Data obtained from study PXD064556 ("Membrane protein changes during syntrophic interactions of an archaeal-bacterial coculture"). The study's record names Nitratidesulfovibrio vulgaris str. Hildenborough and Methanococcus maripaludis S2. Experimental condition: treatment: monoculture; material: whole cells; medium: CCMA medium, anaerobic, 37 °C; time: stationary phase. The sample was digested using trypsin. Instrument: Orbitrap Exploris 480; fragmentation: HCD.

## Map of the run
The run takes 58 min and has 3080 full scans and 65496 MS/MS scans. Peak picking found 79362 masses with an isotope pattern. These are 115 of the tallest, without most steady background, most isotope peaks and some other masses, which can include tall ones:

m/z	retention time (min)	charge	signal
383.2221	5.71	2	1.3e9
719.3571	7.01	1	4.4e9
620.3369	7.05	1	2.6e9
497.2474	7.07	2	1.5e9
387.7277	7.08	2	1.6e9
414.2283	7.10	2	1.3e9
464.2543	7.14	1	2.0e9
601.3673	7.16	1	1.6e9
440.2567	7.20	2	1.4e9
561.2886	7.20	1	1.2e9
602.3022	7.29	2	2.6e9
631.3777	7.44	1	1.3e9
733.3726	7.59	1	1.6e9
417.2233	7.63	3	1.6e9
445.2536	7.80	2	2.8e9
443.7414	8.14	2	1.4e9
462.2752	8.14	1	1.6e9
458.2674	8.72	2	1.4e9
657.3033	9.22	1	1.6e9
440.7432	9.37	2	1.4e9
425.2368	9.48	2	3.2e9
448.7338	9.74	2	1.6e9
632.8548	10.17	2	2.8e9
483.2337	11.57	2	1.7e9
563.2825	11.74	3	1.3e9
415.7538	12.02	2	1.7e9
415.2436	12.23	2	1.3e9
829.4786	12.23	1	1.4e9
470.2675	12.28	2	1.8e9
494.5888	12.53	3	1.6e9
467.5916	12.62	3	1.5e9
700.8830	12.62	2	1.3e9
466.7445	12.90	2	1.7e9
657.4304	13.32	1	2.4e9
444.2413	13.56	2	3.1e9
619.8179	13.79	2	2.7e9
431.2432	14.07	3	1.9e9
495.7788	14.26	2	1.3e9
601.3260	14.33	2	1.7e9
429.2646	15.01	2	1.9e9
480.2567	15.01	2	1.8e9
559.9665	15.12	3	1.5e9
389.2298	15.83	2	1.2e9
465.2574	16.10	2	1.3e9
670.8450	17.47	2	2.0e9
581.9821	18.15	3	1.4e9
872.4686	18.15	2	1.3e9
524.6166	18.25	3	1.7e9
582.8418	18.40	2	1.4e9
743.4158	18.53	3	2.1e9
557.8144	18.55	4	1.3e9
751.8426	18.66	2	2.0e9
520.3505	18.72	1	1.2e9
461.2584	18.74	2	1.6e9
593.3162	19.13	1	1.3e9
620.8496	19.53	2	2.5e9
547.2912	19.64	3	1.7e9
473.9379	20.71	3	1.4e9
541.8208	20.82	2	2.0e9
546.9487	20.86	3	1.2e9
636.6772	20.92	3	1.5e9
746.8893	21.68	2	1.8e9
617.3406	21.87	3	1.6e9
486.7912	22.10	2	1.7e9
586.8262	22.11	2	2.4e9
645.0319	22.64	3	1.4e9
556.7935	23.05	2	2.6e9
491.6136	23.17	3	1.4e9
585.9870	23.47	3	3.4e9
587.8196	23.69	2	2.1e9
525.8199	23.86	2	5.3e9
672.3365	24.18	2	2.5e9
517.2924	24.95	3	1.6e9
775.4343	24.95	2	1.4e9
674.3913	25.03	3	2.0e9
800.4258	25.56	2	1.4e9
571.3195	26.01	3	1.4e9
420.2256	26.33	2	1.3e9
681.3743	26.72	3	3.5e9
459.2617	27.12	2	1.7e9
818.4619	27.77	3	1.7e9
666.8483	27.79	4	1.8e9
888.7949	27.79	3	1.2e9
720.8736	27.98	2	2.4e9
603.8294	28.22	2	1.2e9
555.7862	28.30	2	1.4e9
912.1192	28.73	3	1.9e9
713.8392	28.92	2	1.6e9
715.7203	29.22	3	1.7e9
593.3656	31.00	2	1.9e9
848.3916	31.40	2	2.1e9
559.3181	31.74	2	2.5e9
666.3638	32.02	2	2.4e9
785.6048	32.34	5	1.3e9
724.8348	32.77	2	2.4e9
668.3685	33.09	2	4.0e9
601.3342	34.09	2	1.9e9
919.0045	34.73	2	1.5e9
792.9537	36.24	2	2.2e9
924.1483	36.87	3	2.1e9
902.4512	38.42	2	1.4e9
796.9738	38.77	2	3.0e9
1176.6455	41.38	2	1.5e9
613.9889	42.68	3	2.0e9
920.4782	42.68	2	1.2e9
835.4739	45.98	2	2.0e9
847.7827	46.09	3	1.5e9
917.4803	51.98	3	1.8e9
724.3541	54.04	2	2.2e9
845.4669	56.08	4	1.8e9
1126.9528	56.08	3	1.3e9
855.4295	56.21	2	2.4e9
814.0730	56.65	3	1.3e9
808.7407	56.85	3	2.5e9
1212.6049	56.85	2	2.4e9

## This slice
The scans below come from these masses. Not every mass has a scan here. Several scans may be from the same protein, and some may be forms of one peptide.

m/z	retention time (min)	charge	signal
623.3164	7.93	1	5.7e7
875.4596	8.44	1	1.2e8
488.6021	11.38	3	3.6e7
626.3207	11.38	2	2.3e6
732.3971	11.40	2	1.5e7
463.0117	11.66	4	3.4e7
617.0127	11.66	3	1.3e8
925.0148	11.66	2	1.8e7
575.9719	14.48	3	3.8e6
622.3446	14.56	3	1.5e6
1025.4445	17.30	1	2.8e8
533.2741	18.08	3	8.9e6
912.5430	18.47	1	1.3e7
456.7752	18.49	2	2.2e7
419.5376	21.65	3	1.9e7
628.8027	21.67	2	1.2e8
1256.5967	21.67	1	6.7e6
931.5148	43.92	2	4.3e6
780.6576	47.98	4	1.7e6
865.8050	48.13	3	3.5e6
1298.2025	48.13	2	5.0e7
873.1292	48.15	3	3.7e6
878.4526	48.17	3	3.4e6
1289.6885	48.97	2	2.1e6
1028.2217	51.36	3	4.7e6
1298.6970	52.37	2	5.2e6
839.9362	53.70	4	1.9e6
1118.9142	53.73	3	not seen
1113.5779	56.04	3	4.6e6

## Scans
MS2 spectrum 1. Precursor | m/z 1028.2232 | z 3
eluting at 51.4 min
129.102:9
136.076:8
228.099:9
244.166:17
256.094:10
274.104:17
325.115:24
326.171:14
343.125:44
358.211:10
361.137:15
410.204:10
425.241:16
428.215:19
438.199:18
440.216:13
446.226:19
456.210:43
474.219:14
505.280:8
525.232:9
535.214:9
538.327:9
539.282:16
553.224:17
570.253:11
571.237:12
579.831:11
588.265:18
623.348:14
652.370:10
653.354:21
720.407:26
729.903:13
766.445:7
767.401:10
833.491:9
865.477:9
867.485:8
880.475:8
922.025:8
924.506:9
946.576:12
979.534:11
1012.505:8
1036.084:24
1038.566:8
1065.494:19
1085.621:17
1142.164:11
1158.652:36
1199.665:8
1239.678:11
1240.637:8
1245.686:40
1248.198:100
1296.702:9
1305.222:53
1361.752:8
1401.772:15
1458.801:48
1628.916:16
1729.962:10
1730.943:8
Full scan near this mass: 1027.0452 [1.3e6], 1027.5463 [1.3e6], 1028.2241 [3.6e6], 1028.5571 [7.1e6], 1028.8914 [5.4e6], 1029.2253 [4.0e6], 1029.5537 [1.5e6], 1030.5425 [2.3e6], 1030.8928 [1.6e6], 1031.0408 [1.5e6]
Assigned peaks:
mz,ion
1248.198,y_24^2
1305.222,y_25^2
1458.801,y_14
343.125,b_4-18
456.210,b_5-18
1245.686,y_11
1158.652,y_10
720.407,y_6
1036.084,y_20^2
653.354,PDLVID internal
446.226,a_5
588.265,b_6
274.104,b_3
244.166,y_2
1085.621,y_21^2
1628.916,y_16
425.241,PDLV internal
361.137,b_4
1401.772,y_13
474.219,b_5
623.348,y_11^2
326.171,PDL internal
729.903,y_14^2
440.216,INPD internal
946.576,y_8
571.237,b_6-17
570.253,b_6-18
579.831,y_10^2
1142.164,y_22^2
1239.678,y_24-17^2
979.534,y_19^2
1729.962,y_17
256.094,b_3-18
358.211,y_3
129.102,y_1-18
538.327,PDLVI internal
865.477,y_17^2
833.491,y_7
1296.702,y_25-17^2
1012.505,b_10
505.280,y_4
1361.752,y_26^2
1199.665,y_23^2
922.025,y_18^2
Matches:
  N(deam)GTSINPDLVIDLTGIGGVSPDLISKFNPK - high
Source protein: Uncharacterized protein (MMP1498, Q6LX54)

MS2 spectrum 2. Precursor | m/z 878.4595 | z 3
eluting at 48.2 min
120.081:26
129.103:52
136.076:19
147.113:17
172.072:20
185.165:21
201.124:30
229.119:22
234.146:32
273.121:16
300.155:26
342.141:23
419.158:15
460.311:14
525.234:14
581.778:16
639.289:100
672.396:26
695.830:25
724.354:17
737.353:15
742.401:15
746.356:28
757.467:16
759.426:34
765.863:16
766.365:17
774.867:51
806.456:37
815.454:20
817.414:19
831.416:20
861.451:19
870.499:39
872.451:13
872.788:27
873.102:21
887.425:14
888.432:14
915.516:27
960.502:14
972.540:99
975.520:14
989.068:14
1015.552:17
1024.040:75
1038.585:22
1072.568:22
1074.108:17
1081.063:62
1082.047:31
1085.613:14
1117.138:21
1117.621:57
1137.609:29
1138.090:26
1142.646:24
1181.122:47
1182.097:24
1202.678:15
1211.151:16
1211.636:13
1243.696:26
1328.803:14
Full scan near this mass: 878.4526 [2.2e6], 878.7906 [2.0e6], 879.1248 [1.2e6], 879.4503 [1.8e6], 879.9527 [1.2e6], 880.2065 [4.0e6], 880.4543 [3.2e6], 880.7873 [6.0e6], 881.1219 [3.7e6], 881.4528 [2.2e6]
Assigned peaks:
mz,ion
972.540,y_10
1024.040,y_20^2
1081.063,y_21^2
129.103,y_1-18
1181.122,y_23^2
759.426,y_7
234.146,y_2
1137.609,y_22^2
915.516,y_9
872.788,precursor-17^3
672.396,y_6
1243.696,y_13
1142.646,y_12
342.141,b_4-18
172.072,b_2
147.113,y_1
273.121,b_3
742.401,y_7-17
460.311,y_4
975.520,y_19^2
872.451,precursor-18^3
Matches:
  NGTSINPDLVIDLTGIGGVSPDLISK and a potassium ion in place of a proton (+37.956 Da), position not fixed by the fragments - fairly high
Source protein: Uncharacterized protein (MMP1498, Q6LX54)

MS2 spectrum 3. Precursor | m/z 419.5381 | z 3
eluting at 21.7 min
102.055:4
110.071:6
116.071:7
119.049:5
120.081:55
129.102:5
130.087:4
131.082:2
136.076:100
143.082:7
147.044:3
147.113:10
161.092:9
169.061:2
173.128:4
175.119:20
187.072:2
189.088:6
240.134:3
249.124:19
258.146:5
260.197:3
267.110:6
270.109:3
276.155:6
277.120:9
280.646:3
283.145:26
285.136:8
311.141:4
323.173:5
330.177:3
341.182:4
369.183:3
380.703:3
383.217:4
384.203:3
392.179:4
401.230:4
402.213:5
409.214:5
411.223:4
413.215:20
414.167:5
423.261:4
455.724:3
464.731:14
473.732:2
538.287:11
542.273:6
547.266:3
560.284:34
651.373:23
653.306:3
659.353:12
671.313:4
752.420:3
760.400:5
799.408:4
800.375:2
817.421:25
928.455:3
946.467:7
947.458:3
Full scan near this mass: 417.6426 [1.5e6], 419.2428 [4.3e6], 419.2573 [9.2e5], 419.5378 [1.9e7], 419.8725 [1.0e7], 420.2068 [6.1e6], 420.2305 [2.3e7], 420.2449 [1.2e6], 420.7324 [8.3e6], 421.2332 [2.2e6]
Assigned peaks:
mz,ion
136.076,imm. Y
120.081,imm. F
560.284,y_4
283.145,a_2
817.421,y_7
413.215,y_3
249.124,FE-28 internal
464.731,y_8-18^2
659.353,y_5
147.113,y_1
277.120,FE internal
285.136,FH internal
946.467,y_8
276.155,y_2
267.110,HE internal
110.071,imm. H
542.273,y_4-18
258.146,y_2-18
129.102,y_1-18
409.214,y_7^2
760.400,y_6
311.141,b_2
130.087,y_1-17
102.055,imm. E
799.408,y_7-18
928.455,y_8-18
330.177,y_5^2
547.266,y_9^2
384.203,VFH internal
280.646,y_4^2
380.703,y_6^2
169.061,EG-18 internal
473.732,y_8^2
187.072,EG internal
Matches:
  YFEGTVFHEK - high
Source protein: Uncharacterized protein (MMP1498, Q6LX54)
Likely also present: STLDYLK (2+), giving b_2 189.088, y_2 260.197, y_3 423.261, y_4 538.287, y_5 651.373, y_6 752.420

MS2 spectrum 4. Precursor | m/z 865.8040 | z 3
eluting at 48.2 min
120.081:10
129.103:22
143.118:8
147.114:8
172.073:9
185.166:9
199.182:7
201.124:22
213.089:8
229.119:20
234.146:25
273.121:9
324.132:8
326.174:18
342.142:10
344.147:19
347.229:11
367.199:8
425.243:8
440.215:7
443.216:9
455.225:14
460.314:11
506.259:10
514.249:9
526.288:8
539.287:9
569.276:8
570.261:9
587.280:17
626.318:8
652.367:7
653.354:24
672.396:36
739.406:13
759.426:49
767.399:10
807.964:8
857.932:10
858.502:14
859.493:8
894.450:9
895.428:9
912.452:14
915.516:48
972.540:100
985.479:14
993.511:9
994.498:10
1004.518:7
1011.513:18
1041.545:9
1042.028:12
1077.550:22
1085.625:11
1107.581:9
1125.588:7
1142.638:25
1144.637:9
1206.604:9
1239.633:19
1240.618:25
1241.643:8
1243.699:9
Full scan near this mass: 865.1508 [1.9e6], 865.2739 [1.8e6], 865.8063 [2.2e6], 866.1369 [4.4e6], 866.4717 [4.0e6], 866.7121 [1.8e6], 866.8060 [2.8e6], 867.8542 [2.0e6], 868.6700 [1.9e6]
Relative to scan 2, the neutral mass is about 37.97 Da lighter. The peaks in common include that scan's y_2, y_4, y_6, y_7, y_9, y_10, y_12 and y_13.
Assigned peaks:
mz,ion
972.540,y_10
759.426,y_7
915.516,y_9
672.396,y_6
1142.638,y_12
234.146,y_2
653.354,PDLVID internal
201.124,SI internal
129.103,y_1-18
229.119,DL internal
1239.633,b_12
326.174,PDL internal
1011.513,b_10
587.280,b_6
912.452,b_9
455.225,b_5-18
858.502,y_8
460.314,y_4
347.229,y_3
1085.625,y_11
342.142,b_4-18
994.498,b_10-17
895.428,b_9-17
1243.699,y_13
993.511,b_10-18
273.121,b_3
172.073,b_2
1107.581,b_11-17
570.261,b_6-17
526.288,PDLIS internal
425.243,PDLV internal
213.089,PD internal
147.114,y_1
569.276,b_6-18
440.215,INPD internal
Matches:
  NGTSINPDLVIDLTGIGGVSPDLISK - high
Source protein: Uncharacterized protein (MMP1498, Q6LX54)

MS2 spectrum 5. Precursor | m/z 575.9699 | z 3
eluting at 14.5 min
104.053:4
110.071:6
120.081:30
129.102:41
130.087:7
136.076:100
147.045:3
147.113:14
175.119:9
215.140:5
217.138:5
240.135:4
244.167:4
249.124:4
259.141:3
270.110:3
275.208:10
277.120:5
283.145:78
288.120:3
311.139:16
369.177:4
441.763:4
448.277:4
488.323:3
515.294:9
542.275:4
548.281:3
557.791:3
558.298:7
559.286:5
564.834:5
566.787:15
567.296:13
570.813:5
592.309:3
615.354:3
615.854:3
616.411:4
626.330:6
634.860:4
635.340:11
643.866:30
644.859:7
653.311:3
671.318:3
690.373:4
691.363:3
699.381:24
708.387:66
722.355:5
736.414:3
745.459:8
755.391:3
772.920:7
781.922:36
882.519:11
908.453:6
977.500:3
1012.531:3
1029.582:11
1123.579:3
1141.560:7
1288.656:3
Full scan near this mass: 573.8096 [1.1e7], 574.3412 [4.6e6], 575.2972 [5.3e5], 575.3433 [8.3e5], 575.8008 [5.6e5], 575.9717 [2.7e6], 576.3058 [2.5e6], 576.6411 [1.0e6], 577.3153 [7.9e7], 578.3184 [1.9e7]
Against scan 3, this peptide measures about 469.30 Da heavier. Shared peaks include that scan's b_2 and y_1. Shifted by that mass, divided by the ion's charge: scan 3's y_2 to 745.459 (y_6 here), y_3 to 882.519 (y_7 here), y_4 to 1029.582 (y_8 here), y_4^2 to 515.294 (y_8^2 here), y_5^2 to 564.834 (y_9^2 here).
Assigned peaks:
mz,ion
136.076,imm. Y
283.145,a_2
708.387,y_12^2
129.102,y_1-18
781.922,y_13^2
643.866,y_11^2
120.081,imm. F
699.381,y_12-18^2
311.139,b_2
147.113,y_1
1029.582,y_8
882.519,y_7
275.208,y_2
515.294,y_8^2
745.459,y_6
130.087,y_1-17
772.920,y_13-18^2
110.071,imm. H
564.834,y_9^2
277.120,FE internal
249.124,FE-28 internal
542.275,FHEK internal
634.860,y_11-18^2
616.411,y_5
441.763,y_7^2
615.854,y_10^2 M+1
288.120,EGT internal
488.323,y_4
270.110,EGT-18 internal
615.354,y_10^2
Matches:
  YFEGTVFHEKNVKK - high
Source protein: Uncharacterized protein (MMP1498, Q6LX54)

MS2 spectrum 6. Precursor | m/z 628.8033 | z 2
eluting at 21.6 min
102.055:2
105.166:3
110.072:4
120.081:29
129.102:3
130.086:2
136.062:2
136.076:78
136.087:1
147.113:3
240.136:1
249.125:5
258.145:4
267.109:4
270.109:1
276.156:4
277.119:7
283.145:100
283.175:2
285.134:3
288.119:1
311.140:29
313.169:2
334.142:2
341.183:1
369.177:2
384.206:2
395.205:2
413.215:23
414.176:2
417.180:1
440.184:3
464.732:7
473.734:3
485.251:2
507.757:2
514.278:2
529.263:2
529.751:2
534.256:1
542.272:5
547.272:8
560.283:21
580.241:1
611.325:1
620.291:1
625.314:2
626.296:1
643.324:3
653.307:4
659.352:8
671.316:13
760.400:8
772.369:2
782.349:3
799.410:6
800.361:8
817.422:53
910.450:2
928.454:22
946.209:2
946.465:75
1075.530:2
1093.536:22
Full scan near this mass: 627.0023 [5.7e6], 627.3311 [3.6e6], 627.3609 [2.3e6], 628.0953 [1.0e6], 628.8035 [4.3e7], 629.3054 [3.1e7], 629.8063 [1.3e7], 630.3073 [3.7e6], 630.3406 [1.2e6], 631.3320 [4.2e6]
The same neutral mass as scan 3, in a different charge state and at about the same time. Recurring here: scan 3's y_3, y_4, y_5, y_6, y_7, y_8, y_8^2 and y_9^2.
Assigned peaks:
mz,ion
283.145,a_2
136.076,imm. Y
946.465,y_8
817.422,y_7
311.140,b_2
120.081,imm. F
413.215,y_3
928.454,y_8-18
1093.536,y_9
560.283,y_4
760.400,y_6
659.352,y_5
547.272,y_9^2
464.732,y_8-18^2
277.119,FE internal
799.410,y_7-18
249.125,FE-28 internal
542.272,y_4-18
110.072,imm. H
258.145,y_2-18
267.109,HE internal
276.156,y_2
147.113,y_1
440.184,b_3
129.102,y_1-18
285.134,FH internal
473.734,y_8^2
414.176,FHE internal
395.205,y_3-18
1075.530,y_9-18
334.142,FEG internal
102.055,imm. E
130.086,y_1-17
384.206,VFH internal
485.251,TVFH internal
580.241,b_5-18
620.291,precursor-17^2
270.109,EGT-18 internal
288.119,EGT internal
Matches:
  YFEGTVFHEK - high
Source protein: Uncharacterized protein (MMP1498, Q6LX54)

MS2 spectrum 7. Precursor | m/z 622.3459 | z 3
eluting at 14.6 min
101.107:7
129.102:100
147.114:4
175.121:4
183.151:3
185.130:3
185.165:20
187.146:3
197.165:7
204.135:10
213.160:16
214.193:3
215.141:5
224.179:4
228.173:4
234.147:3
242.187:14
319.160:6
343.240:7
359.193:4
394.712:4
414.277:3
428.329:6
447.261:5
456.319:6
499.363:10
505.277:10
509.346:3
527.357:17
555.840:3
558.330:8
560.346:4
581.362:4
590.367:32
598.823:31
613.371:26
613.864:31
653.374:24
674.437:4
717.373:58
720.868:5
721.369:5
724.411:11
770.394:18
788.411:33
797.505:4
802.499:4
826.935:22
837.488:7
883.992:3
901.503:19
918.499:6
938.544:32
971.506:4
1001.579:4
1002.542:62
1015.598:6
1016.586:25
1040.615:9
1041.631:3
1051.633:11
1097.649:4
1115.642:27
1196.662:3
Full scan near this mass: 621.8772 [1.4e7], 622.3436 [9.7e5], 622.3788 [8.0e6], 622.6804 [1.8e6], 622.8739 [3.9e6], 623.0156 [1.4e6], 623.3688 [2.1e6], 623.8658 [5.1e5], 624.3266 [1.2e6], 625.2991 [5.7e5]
Assigned peaks:
mz,ion
129.102,y_1-18
598.823,y_11^2
826.935,y_15^2
185.165,a_2
770.394,y_14^2
213.160,b_2
101.107,imm. K
721.369,y_13^2 M+1
720.868,y_13^2
147.114,y_1
971.506,y_9
234.147,y_2
Matches:
  VLIVEDPKGNH(ox)DKGISK - very low
Source protein: Uncharacterized protein (MMP1498, Q6LX54), if the peptide is right

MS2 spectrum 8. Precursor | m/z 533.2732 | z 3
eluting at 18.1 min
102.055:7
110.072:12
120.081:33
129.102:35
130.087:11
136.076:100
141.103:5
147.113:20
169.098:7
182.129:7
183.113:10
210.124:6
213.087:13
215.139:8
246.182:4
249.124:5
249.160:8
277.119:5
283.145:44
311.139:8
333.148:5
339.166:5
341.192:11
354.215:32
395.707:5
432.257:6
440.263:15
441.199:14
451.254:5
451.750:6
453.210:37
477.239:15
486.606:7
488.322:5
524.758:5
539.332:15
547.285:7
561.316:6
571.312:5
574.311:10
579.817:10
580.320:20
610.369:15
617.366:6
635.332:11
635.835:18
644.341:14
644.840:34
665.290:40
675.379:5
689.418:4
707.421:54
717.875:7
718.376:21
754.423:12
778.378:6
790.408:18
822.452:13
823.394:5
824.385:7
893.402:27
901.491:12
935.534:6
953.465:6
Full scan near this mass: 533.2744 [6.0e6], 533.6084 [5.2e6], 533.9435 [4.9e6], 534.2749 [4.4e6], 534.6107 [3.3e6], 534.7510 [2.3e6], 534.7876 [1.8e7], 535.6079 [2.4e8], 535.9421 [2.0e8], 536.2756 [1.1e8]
Relative to scan 5, the neutral mass is about 128.09 Da lighter. The peaks in common include scan 5's b_2 and y_1. Shifted by that mass, divided by the ion's charge: that scan's y_5 to 488.322 (y_4 here), y_6 to 617.366 (y_5 here), y_7 to 754.423 (y_6 here), y_8 to 901.491 (y_7 here), y_8^2 to 451.254 (y_7^2 here).
Assigned peaks:
mz,ion
136.076,imm. Y
283.145,a_2
129.102,y_1-18
120.081,imm. F
147.113,y_1
644.341,y_11^2
754.423,y_6
110.072,imm. H
901.491,y_7
130.087,y_1-17
635.332,y_11-18^2
579.817,y_10^2
311.139,b_2
717.875,y_12^2
102.055,imm. E
617.366,y_5
488.322,y_4
451.254,y_7^2
246.182,y_2
Matches:
  YFEGTVFHEKNVK - high
Source protein: Uncharacterized protein (MMP1498, Q6LX54)

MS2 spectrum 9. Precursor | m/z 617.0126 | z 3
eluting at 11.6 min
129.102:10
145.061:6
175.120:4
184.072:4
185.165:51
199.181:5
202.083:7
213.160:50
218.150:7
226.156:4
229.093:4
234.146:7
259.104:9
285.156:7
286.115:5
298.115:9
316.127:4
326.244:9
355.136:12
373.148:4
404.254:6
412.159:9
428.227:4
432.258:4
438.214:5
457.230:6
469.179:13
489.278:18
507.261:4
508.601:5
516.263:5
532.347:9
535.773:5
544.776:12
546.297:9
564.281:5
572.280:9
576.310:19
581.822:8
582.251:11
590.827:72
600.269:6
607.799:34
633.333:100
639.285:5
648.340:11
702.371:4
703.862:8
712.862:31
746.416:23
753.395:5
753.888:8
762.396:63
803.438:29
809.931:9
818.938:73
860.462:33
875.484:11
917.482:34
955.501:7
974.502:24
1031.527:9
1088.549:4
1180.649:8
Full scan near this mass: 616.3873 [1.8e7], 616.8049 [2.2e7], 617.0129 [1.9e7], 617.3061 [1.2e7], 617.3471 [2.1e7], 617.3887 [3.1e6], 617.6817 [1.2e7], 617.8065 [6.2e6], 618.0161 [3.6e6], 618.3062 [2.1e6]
Assigned peaks:
mz,ion
818.938,y_15^2
590.827,y_11^2
762.396,y_14^2
185.165,a_2
213.160,b_2
712.862,y_13^2
648.340,y_12^2
875.484,y_16^2
129.102,y_1-18
326.244,b_3
809.931,y_15-18^2
546.297,y_15^3
532.347,y_5
1180.649,y_11
581.822,y_11-18^2
753.888,y_14-17^2
703.862,y_13-18^2
234.146,y_2
955.501,y_9
404.254,y_4
457.230,IVED internal
753.395,y_14-18^2
508.601,y_14^3
438.214,HDKG internal
226.156,PK internal
Matches:
  VLIVEDPKGNHDKGISK - high
Source protein: Uncharacterized protein (MMP1498, Q6LX54)

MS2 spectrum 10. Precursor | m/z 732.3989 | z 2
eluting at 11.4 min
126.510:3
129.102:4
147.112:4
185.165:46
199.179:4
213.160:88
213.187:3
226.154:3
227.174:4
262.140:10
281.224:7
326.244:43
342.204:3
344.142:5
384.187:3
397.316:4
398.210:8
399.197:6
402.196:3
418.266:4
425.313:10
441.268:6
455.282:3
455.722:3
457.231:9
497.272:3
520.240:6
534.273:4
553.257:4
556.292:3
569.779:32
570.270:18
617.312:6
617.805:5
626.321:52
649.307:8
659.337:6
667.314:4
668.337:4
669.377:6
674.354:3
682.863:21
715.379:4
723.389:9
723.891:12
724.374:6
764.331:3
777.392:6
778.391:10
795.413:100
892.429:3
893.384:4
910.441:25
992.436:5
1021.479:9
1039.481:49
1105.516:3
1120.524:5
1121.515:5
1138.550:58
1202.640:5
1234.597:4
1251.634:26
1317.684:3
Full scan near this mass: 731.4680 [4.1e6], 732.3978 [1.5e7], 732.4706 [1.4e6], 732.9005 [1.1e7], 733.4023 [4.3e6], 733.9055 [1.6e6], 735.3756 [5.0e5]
Compared with scan 9, this peptide measures about 385.23 Da lighter. The peaks in common include scan 9's b_2 and b_3. Shifted by that mass, divided by the ion's charge: scan 9's y_5 to 147.112 (y_1 here), y_9 to 570.270 (y_5 here), y_11 to 795.413 (y_7 here), y_11^2 to 398.210 (y_7^2 here), y_12^2 to 455.722 (y_8^2 here).
Assigned peaks:
mz,ion
795.413,y_7
213.160,b_2
1138.550,y_10
626.321,y_11^2
1039.481,y_9
185.165,a_2
326.244,b_3
569.779,y_10^2
1251.634,y_11
910.441,y_8
682.863,y_12^2
570.270,y_5
723.891,precursor-18^2 M+1
425.313,b_4
778.391,y_7-17
262.140,y_2
723.389,precursor-18^2
457.231,IVED internal
1021.479,y_9-18
398.210,y_7^2
649.307,PKGNHD internal
399.197,y_3
669.377,b_6
617.312,y_11-18^2
520.240,y_9^2
1121.515,y_10-17
617.805,y_11-17^2
129.102,y_1-18
1234.597,y_11-17
147.112,y_1
227.174,LI internal
397.316,a_4
199.179,LI-28 internal
342.204,IVE internal
1317.684,b_12
455.722,y_8^2
892.429,y_8-18
674.354,y_12-17^2
226.154,PK internal
Matches:
  VLIVEDPKGNHDK - high
Source protein: Uncharacterized protein (MMP1498, Q6LX54)

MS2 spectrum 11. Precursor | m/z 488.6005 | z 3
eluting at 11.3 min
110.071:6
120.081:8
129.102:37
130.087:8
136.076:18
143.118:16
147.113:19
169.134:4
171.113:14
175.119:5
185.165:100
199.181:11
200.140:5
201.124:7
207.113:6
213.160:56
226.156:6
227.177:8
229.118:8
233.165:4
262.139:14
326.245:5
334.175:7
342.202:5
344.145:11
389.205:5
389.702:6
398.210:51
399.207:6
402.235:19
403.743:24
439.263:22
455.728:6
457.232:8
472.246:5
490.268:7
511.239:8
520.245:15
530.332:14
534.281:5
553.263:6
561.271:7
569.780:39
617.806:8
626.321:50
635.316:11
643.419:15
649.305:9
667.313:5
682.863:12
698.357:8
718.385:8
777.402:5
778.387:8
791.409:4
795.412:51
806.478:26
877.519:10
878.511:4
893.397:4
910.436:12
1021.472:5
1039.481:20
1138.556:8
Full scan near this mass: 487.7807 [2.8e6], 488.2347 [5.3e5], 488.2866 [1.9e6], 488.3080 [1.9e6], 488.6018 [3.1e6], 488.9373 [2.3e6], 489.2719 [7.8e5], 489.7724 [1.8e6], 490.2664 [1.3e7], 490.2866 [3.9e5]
Same neutral mass as scan 10, at another charge and at about the same time. Recurring here: scan 10's y_8, y_8^2, y_9, y_9^2, y_10, y_10^2, y_11^2 and y_12^2.
Assigned peaks:
mz,ion
185.165,a_2
213.160,b_2
795.412,y_7
398.210,y_7^2
626.321,y_11^2
569.780,y_10^2
129.102,y_1-18
1039.481,y_9
147.113,y_1
520.245,y_9^2
262.139,y_2
682.863,y_12^2
910.436,y_8
199.181,LI-28 internal
344.145,VED internal
649.305,PKGNHD internal
617.806,y_11-17^2
778.387,y_7-17
1138.556,y_10
698.357,y_6
130.087,y_1-17
227.177,LI internal
511.239,y_9-18^2
229.118,VE internal
457.232,IVED internal
201.124,VE-28 internal
561.271,y_10-17^2
455.728,y_8^2
110.071,imm. H
226.156,PK internal
389.205,y_7-18^2
326.245,b_3
1021.472,y_9-18
777.402,y_7-18
342.202,IVE internal
534.281,PKGNH internal
Matches:
  VLIVEDPKGNHDK - high
Source protein: Uncharacterized protein (MMP1498, Q6LX54)

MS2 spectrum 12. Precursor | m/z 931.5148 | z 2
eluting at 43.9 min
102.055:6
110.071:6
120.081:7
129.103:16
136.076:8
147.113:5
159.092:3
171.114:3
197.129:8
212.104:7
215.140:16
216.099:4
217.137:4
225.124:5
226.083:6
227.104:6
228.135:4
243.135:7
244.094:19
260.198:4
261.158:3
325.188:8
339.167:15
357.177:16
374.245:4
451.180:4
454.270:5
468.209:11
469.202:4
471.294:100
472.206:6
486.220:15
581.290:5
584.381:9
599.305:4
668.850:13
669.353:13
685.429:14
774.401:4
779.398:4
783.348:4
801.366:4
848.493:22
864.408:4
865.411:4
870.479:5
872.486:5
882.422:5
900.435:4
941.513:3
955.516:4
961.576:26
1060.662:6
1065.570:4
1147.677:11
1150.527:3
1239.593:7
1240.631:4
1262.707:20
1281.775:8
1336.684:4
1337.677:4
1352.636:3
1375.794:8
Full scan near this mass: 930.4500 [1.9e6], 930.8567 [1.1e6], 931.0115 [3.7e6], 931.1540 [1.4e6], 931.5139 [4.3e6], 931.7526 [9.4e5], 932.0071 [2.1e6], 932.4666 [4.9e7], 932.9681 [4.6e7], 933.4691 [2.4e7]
Assigned peaks:
mz,ion
471.294,y_4
961.576,y_8
848.493,y_7
1262.707,y_11
244.094,NE internal
129.103,y_1-18
215.140,a_2
357.177,b_3
339.167,b_3-18
486.220,b_4
685.429,y_6
468.209,b_4-18
1147.677,y_10
584.381,y_5
1375.794,y_12
325.188,IPN internal
136.076,imm. Y
212.104,PN internal
243.135,b_2
102.055,a_1
472.206,NELD internal
226.083,NE-18 internal
147.113,y_1
454.270,y_4-17
882.422,b_8-18
225.124,b_2-18
581.290,b_5-18
260.198,y_2
900.435,b_8
216.099,NE-28 internal
228.135,IN internal
374.245,y_3
783.348,b_7-18
599.305,b_5
801.366,b_7
Matches:
  EINELDSVLYTIPNLK via the M+1 peak - fairly high
Source protein: Uncharacterized protein (MMP1498, Q6LX54)

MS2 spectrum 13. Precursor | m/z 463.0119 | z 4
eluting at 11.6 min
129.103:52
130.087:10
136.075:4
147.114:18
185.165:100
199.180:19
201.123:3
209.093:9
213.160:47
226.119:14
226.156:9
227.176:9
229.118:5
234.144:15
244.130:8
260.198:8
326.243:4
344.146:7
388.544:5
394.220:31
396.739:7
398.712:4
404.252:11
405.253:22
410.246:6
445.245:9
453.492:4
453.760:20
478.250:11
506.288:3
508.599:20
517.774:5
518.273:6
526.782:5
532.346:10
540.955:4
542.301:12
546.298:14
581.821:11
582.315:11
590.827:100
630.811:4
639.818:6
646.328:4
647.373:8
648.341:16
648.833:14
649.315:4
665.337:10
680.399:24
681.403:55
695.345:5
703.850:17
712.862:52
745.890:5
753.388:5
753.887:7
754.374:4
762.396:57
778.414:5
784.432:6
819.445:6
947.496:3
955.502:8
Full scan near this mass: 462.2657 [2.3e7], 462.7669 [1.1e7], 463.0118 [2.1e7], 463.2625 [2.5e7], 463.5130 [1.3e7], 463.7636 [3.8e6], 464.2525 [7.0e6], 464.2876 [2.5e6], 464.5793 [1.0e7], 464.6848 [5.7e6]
The same neutral mass as scan 9, in a different charge state and at about the same time. The peaks in common include that scan's y_5, y_9, y_11^2, y_12^2, y_13^2, y_14^2, y_14^3 and y_15^3.
Assigned peaks:
mz,ion
185.165,a_2
590.827,y_11^2
762.396,y_14^2
129.103,y_1-18
712.862,y_13^2
213.160,b_2
394.220,y_11^3
508.599,y_14^3
199.180,LI-28 internal
147.114,y_1
703.850,y_13-18^2
648.341,y_12^2
234.144,y_2
546.298,y_15^3
542.301,y_10^2
404.252,y_4
478.250,y_9^2
581.821,y_11-18^2
582.315,y_11-17^2
130.087,y_1-17
532.346,y_5
226.156,PK internal
227.176,LI internal
955.502,y_9
244.130,DK internal
647.373,y_6
753.887,y_14-17^2
344.146,VED internal
784.432,y_7
753.388,y_14-18^2
229.118,VE internal
326.243,b_3
201.123,IS internal
Matches:
  VLIVEDPKGNHDKGISK - high
Source protein: Uncharacterized protein (MMP1498, Q6LX54)

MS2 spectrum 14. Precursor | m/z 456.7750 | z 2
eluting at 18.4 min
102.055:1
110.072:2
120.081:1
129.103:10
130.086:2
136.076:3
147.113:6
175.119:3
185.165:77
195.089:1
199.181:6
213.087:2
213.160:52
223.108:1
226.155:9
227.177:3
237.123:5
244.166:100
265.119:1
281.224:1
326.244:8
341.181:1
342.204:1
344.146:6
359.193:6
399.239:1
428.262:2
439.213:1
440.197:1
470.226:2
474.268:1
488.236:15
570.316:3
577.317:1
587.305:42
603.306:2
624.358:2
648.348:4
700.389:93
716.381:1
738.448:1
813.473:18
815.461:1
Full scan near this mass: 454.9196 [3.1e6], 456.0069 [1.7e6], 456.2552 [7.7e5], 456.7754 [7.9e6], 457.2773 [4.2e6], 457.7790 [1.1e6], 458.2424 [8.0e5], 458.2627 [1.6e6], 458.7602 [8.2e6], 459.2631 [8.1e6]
Against scan 11, the neutral mass is about 551.24 Da lighter. The peaks in common include that scan's b_2, b_3 and y_1. Shifted by that mass: scan 11's y_7 to 244.166 (y_2 here), y_8 to 359.193 (y_3 here), y_9 to 488.236 (y_4 here), y_10 to 587.305 (y_5 here).
Assigned peaks:
mz,ion
244.166,y_2
700.389,y_6
185.165,a_2
213.160,b_2
587.305,y_5
813.473,y_7
488.236,y_4
129.103,y_1-18
226.155,y_2-18
326.244,b_3
199.181,LI-28 internal
359.193,y_3
147.113,y_1
344.146,VED internal
227.177,LI internal
470.226,y_4-18
130.086,y_1-17
213.087,DP internal
342.204,IVE internal
102.055,imm. E
341.181,y_3-18
Matches:
  VLIVEDPK - high
Source protein: Uncharacterized protein (MMP1498, Q6LX54)

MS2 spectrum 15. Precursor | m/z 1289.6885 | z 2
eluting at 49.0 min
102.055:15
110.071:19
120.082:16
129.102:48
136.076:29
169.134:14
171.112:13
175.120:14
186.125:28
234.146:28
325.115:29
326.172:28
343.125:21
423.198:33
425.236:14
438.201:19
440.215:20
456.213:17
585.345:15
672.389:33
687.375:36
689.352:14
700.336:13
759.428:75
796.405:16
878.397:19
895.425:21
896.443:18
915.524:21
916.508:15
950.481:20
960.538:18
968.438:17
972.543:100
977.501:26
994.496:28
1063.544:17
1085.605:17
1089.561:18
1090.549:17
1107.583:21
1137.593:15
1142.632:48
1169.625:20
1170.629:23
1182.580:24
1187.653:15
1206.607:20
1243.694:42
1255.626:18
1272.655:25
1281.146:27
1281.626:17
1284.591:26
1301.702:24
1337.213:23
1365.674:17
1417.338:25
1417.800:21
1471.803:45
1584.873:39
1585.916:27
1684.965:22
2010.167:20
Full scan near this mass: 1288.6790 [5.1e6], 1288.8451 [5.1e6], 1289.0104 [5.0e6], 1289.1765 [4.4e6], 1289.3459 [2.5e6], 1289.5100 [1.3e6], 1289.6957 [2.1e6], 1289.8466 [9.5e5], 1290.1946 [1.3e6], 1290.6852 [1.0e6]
Compared with scan 4, this peptide measures about 17.03 Da lighter. Recurring here: scan 4's y_2, y_6, y_7, y_9, y_10, y_11, y_12 and y_13. Shifted by that mass: that scan's b_9 to 895.425, b_10 to 994.496.
Assigned peaks:
mz,ion
972.543,y_10
759.428,y_7
129.102,y_1-18
1142.632,y_12
1471.803,y_15
1243.694,y_13
1584.873,y_16
672.389,y_6
325.115,b_4-18
994.496,b_10
234.146,y_2
326.172,PDL internal
1281.146,precursor-17^2
1107.583,b_11
915.524,y_9
343.125,b_4
895.425,b_9
440.215,INPD internal
878.397,b_9-17
438.201,b_5-18
1089.561,b_11-18
456.213,b_5
1090.549,b_11-17
1085.605,y_11
171.112,GI internal
Matches:
  N(-nh3)GTSINPDLVIDLTGIGGVSPDLISK - medium
Source protein: Uncharacterized protein (MMP1498, Q6LX54), if the peptide is right

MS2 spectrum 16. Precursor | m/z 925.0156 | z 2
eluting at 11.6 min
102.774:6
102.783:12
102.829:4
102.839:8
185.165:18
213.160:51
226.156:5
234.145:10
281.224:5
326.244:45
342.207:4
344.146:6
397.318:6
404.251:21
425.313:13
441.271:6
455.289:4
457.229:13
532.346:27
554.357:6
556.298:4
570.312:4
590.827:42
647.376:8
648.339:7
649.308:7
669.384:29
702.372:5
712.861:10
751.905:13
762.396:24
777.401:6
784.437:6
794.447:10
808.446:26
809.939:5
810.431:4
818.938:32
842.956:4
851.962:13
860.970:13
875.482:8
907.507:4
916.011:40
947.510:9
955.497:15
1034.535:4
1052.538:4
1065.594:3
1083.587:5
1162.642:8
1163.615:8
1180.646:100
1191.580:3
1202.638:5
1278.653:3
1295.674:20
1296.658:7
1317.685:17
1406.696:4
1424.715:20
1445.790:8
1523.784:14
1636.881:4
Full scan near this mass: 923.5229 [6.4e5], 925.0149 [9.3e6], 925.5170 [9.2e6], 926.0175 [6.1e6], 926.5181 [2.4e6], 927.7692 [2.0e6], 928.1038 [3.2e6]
Same neutral mass as scan 9, in a different charge state and at about the same time. Shared peaks include that scan's y_9, y_11, y_11^2, y_12^2, y_13^2, y_14^2, y_15^2 and y_16^2.
Assigned peaks:
mz,ion
1180.646,y_11
213.160,b_2
326.244,b_3
590.827,y_11^2
916.011,precursor-18^2
818.938,y_15^2
669.384,b_6
532.346,y_5
808.446,b_15^2
762.396,y_14^2
404.251,y_4
1424.715,y_13
1295.674,y_12
185.165,a_2
1317.685,b_12
955.497,y_9
1523.784,y_14
851.962,b_16^2
457.229,IVED internal
425.313,b_4
751.905,b_14^2
712.861,y_13^2
234.145,y_2
1162.642,y_11-18
875.482,y_16^2
1445.790,b_13
647.376,y_6
1163.615,y_11-17
649.308,PKGNHD internal
648.339,y_12^2
554.357,b_5
784.437,y_7
397.318,a_4
344.146,VED internal
809.939,y_15-18^2
1083.587,y_10
226.156,PK internal
810.431,y_15-17^2
455.289,LIVE internal
1636.881,y_15
842.956,b_16-18^2
1406.696,y_13-18
1278.653,y_12-17
1065.594,b_10
Matches:
  VLIVEDPKGNHDKGISK - high
Source protein: Uncharacterized protein (MMP1498, Q6LX54)

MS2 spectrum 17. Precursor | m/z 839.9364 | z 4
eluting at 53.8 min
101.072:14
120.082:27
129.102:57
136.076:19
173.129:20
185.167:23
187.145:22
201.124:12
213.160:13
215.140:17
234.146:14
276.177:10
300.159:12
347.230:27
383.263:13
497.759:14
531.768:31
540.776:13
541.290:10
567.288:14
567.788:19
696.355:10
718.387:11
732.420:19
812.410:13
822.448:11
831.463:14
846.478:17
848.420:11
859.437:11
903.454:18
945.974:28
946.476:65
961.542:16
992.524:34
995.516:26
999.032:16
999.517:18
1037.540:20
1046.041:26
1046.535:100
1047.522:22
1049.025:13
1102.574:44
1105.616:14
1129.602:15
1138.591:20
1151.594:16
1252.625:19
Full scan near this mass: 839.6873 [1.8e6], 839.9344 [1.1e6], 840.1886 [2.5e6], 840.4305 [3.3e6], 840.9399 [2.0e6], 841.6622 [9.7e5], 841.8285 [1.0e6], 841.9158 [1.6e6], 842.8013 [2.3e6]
Assigned peaks:
mz,ion
1046.535,y_18^2 M+1
946.476,y_16^2 M+1
129.102,y_1-18
1102.574,y_19^2
531.768,b_9-18^2
945.974,y_16^2
347.230,y_3
120.082,imm. F
1046.041,y_18^2
995.516,y_17^2
732.420,b_6
136.076,imm. Y
1252.625,y_10
567.788,b_10-17^2
846.478,b_7
1151.594,b_10
234.146,y_2
567.288,b_10-18^2
540.776,b_9^2
718.387,y_6
Matches:
  KFLTELNM(ox)SAITVSSIDHVEYELEEILSK via the M+2 peak - fairly high
Source protein: Uncharacterized protein (MMP1498, Q6LX54)

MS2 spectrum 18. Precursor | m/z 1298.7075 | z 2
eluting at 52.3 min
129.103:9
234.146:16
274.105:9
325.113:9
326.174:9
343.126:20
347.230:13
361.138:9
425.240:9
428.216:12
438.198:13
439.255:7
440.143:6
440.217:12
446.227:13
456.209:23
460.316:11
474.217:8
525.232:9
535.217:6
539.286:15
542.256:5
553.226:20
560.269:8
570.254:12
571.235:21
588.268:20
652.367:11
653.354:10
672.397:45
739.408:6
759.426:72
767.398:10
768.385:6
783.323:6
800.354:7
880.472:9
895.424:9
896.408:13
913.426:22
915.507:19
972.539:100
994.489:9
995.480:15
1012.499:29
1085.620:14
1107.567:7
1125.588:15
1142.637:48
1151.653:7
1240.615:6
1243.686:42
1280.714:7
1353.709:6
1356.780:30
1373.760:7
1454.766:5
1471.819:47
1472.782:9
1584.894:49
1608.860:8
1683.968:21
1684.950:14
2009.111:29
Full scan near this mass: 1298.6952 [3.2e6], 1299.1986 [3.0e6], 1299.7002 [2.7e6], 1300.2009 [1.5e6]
Compared with scan 4, the neutral mass is about 1.01 Da heavier. The peaks in common include that scan's y_4, y_6, y_7, y_9, y_10, y_11, y_12 and y_13.
Assigned peaks:
mz,ion
972.539,y_10
759.426,y_7
1584.894,y_16
1142.637,y_12
1471.819,y_15
672.397,y_6
1243.686,y_13
1356.780,y_14
1012.499,b_10
2009.111,y_20
456.209,b_5-18
913.426,b_9
1683.968,y_17
571.235,b_6-17
343.126,b_4-18
588.268,b_6
915.507,y_9
234.146,y_2
1125.588,b_11
995.480,b_10-17
1085.620,y_11
446.227,a_5
896.408,b_9-17
347.230,y_3
440.217,INPD internal
570.254,b_6-18
460.316,y_4
653.354,PDLVID internal
274.105,b_3
425.240,PDLV internal
994.489,b_10-18
326.174,PDL internal
895.424,b_9-18
129.103,y_1-18
361.138,b_4
560.269,a_6
474.217,b_5
1107.567,b_11-18
439.255,PDLI internal
800.354,b_8
1240.615,b_12
783.323,b_8-17
1353.709,b_13
1454.766,b_14
Matches:
  N(deam)GTSINPDLVIDLTGIGGVSPDLISK - fairly high
Source protein: Uncharacterized protein (MMP1498, Q6LX54)

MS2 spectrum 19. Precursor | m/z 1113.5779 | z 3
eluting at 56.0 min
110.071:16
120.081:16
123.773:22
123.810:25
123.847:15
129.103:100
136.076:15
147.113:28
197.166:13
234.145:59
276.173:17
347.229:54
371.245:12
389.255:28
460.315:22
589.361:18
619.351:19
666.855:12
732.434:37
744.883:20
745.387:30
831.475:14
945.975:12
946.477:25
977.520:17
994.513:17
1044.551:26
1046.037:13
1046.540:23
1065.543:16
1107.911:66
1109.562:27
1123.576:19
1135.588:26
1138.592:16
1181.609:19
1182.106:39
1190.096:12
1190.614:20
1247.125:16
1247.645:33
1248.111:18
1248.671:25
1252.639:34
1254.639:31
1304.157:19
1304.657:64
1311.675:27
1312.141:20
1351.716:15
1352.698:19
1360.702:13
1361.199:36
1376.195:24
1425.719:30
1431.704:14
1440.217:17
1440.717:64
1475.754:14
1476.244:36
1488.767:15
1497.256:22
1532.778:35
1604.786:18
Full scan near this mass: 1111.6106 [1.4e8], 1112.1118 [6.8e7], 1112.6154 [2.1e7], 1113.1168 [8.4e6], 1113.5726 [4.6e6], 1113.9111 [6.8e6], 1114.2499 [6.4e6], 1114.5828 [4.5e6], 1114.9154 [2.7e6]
Assigned peaks:
mz,ion
129.103,y_1-18
1107.911,precursor-17^3
234.145,y_2
347.229,y_3
1182.106,y_21^2 M+1
732.434,b_6
1476.244,y_26^2 M+1
1361.199,y_24^2 M+1
1252.639,y_10
1254.639,b_22^2
745.387,y_12^2 M+1
389.255,b_3
147.113,y_1
1135.588,b_10
1248.671,b_11
946.477,y_16^2 M+1
1046.540,b_9-18
460.315,y_4
744.883,y_12^2
619.351,b_5
1181.609,y_21^2
1304.157,y_23^2
1123.576,y_9
589.361,y_5
977.520,b_8
994.513,b_18^2
1440.217,b_25^2
276.173,b_2
1247.125,y_22^2
110.071,imm. H
120.081,imm. F
136.076,imm. Y
1351.716,y_11
1488.767,y_12
831.475,y_7
1431.704,b_25-17^2
1475.754,y_26^2
1360.702,y_24^2
1046.037,y_18^2
371.245,b_3-18
945.975,y_16^2
666.855,b_12-17^2
1190.096,b_21^2
Matches:
  KFLTELNMSAITVSSIDHVEYELEEILSK - high
Source protein: Uncharacterized protein (MMP1498, Q6LX54)

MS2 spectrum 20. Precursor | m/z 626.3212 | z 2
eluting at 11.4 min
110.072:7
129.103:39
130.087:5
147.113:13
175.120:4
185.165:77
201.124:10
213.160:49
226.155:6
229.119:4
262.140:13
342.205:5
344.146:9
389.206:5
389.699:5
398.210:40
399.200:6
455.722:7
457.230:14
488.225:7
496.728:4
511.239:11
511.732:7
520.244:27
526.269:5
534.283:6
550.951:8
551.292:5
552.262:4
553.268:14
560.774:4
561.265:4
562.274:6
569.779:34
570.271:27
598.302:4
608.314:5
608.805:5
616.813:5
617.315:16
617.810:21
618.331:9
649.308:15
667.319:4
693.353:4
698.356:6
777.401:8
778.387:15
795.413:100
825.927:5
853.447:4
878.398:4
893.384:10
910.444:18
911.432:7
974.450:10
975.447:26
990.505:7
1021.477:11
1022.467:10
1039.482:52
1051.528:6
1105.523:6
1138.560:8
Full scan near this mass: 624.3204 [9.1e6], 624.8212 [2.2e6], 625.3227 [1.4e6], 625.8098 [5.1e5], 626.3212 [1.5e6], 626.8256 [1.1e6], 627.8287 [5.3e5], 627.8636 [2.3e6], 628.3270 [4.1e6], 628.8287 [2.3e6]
Compared with scan 11, this peptide measures about 212.15 Da lighter. The two peak together, so the shorter may have broken off the longer in the ion source. Shared peaks include scan 11's y_7, y_7^2, y_8, y_8^2, y_9, y_9^2, y_10 and y_10^2.
Assigned peaks:
mz,ion
795.413,y_7
185.165,a_2
1039.482,y_9
213.160,b_2
398.210,y_7^2
129.103,y_1-18
569.779,y_10^2
570.271,y_5
520.244,y_9^2
617.810,precursor-17^2
910.444,y_8
617.315,precursor-18^2
649.308,PKGNHD internal
778.387,y_7-17
457.230,b_4
553.268,b_10^2
147.113,y_1
262.140,y_2
1021.477,y_9-18
511.239,y_9-18^2
1022.467,y_9-17
201.124,VE-28 internal
344.146,VED internal
777.401,y_7-18
1138.560,y_10
990.505,b_9
110.072,imm. H
455.722,y_8^2
511.732,y_9-17^2
1105.523,b_10
534.283,PKGNH internal
226.155,PK internal
698.356,y_6
399.200,y_3
342.205,b_3
130.087,y_1-17
389.699,y_7-17^2
389.206,y_7-18^2
229.119,VE internal
560.774,y_10-18^2
561.265,y_10-17^2
853.447,b_8
Matches:
  IVEDPKGNHDK - high
Source protein: Uncharacterized protein (MMP1498, Q6LX54)

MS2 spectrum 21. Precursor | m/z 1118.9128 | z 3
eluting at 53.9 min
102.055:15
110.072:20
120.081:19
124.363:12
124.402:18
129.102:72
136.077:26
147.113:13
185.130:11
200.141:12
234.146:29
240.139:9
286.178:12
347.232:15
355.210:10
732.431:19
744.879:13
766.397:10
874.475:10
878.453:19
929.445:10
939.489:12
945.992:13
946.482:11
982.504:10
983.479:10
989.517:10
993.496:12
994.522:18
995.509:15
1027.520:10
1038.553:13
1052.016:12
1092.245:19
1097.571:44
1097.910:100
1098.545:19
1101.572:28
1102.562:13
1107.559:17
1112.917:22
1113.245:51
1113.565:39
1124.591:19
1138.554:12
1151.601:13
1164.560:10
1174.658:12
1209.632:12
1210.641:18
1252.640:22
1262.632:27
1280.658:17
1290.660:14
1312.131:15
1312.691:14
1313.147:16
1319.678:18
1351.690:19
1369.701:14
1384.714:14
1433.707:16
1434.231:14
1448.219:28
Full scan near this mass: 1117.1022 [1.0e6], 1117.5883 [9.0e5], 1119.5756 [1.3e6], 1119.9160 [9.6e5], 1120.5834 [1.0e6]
Against scan 19, the neutral mass is about 16.00 Da heavier. The peaks in common include that scan's b_6, y_1, y_2, y_3, y_10, y_11 and y_12^2. Shifted by that mass, divided by the ion's charge: that scan's b_22^2 to 1262.632, b_25^2 to 1448.219, y_23^2 to 1312.131.
Assigned peaks:
mz,ion
1097.910,precursor-64^3 M+1
129.102,y_1-18
1113.245,precursor-17^3
1097.571,precursor-64^3
234.146,y_2
1448.219,b_25^2
1262.632,b_22^2
136.077,imm. Y
1112.917,precursor-18^3
1252.640,y_10
110.072,imm. H
732.431,b_6
1351.690,y_11
120.081,imm. F
1107.559,b_20-18^2
347.232,y_3
102.055,imm. E
995.509,y_17^2
1312.131,y_23^2
744.879,y_12^2
1102.562,y_19^2
147.113,y_1
993.496,b_8
286.178,y_5-18^2
Matches:
  KFLTELNM(ox)SAITVSSIDHVEYELEEILSK - fairly high
Source protein: Uncharacterized protein (MMP1498, Q6LX54)

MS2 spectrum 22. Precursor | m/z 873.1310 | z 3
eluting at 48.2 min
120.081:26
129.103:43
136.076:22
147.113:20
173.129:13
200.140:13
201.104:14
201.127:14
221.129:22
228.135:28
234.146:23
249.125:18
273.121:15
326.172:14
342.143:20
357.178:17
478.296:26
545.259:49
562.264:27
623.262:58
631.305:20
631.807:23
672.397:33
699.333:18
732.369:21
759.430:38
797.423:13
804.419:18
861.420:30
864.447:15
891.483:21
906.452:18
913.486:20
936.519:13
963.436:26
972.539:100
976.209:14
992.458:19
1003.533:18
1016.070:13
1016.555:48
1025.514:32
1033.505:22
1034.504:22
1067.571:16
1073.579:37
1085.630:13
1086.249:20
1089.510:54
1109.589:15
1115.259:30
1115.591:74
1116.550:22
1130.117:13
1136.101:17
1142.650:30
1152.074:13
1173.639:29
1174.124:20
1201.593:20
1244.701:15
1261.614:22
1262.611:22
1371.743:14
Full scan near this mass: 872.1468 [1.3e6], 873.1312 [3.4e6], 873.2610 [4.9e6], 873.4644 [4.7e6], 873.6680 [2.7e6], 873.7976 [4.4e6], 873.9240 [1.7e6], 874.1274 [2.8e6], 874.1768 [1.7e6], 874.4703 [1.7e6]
Assigned peaks:
mz,ion
972.539,y_10
129.103,y_1-18
759.430,y_7
672.397,y_6
1142.650,y_12
228.135,GIG internal
234.146,y_2
1034.504,b_10 M+1
1262.611,b_12 M+1
1033.505,b_10
1261.614,b_12
147.113,y_1
342.143,b_4-18
273.121,b_3
326.172,PDL internal
1085.630,y_11
1016.070,y_20^2
Matches:
  NGTSINPDLVIDLTGIGGVSPDLISK, carrying a sodium ion in place of a proton (+21.982 Da) at an undetermined site - low
Source protein: Uncharacterized protein (MMP1498, Q6LX54), if the peptide is right

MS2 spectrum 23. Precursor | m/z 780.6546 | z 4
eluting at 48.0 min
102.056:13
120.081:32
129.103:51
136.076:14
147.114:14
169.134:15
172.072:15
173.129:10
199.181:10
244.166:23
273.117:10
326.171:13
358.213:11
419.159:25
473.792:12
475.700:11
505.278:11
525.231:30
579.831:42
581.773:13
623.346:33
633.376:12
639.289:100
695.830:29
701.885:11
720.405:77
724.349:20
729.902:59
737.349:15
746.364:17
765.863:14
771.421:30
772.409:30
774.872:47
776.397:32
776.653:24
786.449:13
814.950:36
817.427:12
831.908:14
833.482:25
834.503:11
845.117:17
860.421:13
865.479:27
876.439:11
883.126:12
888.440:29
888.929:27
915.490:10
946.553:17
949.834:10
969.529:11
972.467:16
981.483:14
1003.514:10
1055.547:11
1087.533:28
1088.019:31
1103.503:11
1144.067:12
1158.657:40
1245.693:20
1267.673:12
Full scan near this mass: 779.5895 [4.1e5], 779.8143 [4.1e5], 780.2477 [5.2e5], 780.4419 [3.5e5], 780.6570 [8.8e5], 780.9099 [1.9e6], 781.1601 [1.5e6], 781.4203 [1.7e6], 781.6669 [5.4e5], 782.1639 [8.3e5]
Against scan 1, this peptide measures about 36.94 Da heavier. Recurring here: that scan's y_6, y_7, y_10, y_10^2, y_11, y_11^2, y_14^2 and y_17^2.
Assigned peaks:
mz,ion
720.405,y_6
729.902,y_14^2
129.103,y_1-18
579.831,y_10^2
1158.657,y_10
814.950,y_16^2
623.346,y_11^2
120.081,imm. F
776.397,precursor-17^4
865.479,y_17^2
833.482,y_7
776.653,precursor-17^4 M+1
244.166,y_2
1245.693,y_11
845.117,y_24^3
172.072,b_2
147.114,y_1
786.449,y_15^2
326.171,PDL internal
883.126,y_25^3
633.376,y_5
473.792,y_8^2
505.278,y_4
358.213,y_3
949.834,y_27^3
273.117,b_3
Matches:
  NGTSINPDLVIDLTGIGGVSPDLISKFNPK, carrying a calcium ion in place of two protons (+37.947 Da) at an undetermined site - fairly high
Source protein: Uncharacterized protein (MMP1498, Q6LX54)

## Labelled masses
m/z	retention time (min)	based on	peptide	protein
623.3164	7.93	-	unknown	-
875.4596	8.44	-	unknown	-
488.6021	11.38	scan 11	VLIVEDPKGNHDK	Uncharacterized protein (Q6LX54)
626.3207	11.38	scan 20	IVEDPKGNHDK	Uncharacterized protein (Q6LX54)
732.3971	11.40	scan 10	VLIVEDPKGNHDK	Uncharacterized protein (Q6LX54)
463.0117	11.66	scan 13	VLIVEDPKGNHDKGISK	Uncharacterized protein (Q6LX54)
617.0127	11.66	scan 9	VLIVEDPKGNHDKGISK	Uncharacterized protein (Q6LX54)
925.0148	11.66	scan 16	VLIVEDPKGNHDKGISK	Uncharacterized protein (Q6LX54)
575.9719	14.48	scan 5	YFEGTVFHEKNVKK	Uncharacterized protein (Q6LX54)
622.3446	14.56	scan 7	VLIVEDPKGNH(ox)DKGISK (only a guess)	Uncharacterized protein (Q6LX54), if the peptide is right
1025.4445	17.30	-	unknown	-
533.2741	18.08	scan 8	YFEGTVFHEKNVK	Uncharacterized protein (Q6LX54)
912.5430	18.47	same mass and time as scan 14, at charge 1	VLIVEDPK	Uncharacterized protein (Q6LX54)
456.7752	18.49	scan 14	VLIVEDPK	Uncharacterized protein (Q6LX54)
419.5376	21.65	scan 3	YFEGTVFHEK	Uncharacterized protein (Q6LX54)
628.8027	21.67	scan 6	YFEGTVFHEK	Uncharacterized protein (Q6LX54)
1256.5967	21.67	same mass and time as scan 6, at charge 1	YFEGTVFHEK	Uncharacterized protein (Q6LX54)
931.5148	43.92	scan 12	EINELDSVLYTIPNLK via the M+1 peak	Uncharacterized protein (Q6LX54)
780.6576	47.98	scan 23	NGTSINPDLVIDLTGIGGVSPDLISKFNPK + a calcium ion in place of two protons (+37.947 Da) (site open)	Uncharacterized protein (Q6LX54)
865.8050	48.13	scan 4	NGTSINPDLVIDLTGIGGVSPDLISK	Uncharacterized protein (Q6LX54)
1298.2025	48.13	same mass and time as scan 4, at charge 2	NGTSINPDLVIDLTGIGGVSPDLISK	Uncharacterized protein (Q6LX54)
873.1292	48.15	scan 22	NGTSINPDLVIDLTGIGGVSPDLISK + a sodium ion in place of a proton (+21.982 Da) (site open) (only a guess)	Uncharacterized protein (Q6LX54), if the peptide is right
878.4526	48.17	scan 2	NGTSINPDLVIDLTGIGGVSPDLISK, carrying a potassium ion in place of a proton (+37.956 Da) at an undetermined site	Uncharacterized protein (Q6LX54)
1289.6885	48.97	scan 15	N(-nh3)GTSINPDLVIDLTGIGGVSPDLISK (uncertain)	Uncharacterized protein (Q6LX54), if the peptide is right
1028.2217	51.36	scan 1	N(deam)GTSINPDLVIDLTGIGGVSPDLISKFNPK	Uncharacterized protein (Q6LX54)
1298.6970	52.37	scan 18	N(deam)GTSINPDLVIDLTGIGGVSPDLISK	Uncharacterized protein (Q6LX54)
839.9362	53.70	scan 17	KFLTELNM(ox)SAITVSSIDHVEYELEEILSK via the M+2 peak	Uncharacterized protein (Q6LX54)
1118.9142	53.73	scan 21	KFLTELNM(ox)SAITVSSIDHVEYELEEILSK	Uncharacterized protein (Q6LX54)
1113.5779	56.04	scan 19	KFLTELNMSAITVSSIDHVEYELEEILSK	Uncharacterized protein (Q6LX54)

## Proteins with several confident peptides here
- Scans 1, 2, 3, 4, 5, 6, 8, 9, 10, 11, 12, 13, 14, 16, 17, 18, 19, 20, 21 and 23: 11 peptides of Uncharacterized protein (MMP1498, Q6LX54). These scans cover residues 100-146 and 191-248 of its 260 residues. Scans 7, 15 and 22 may belong here too.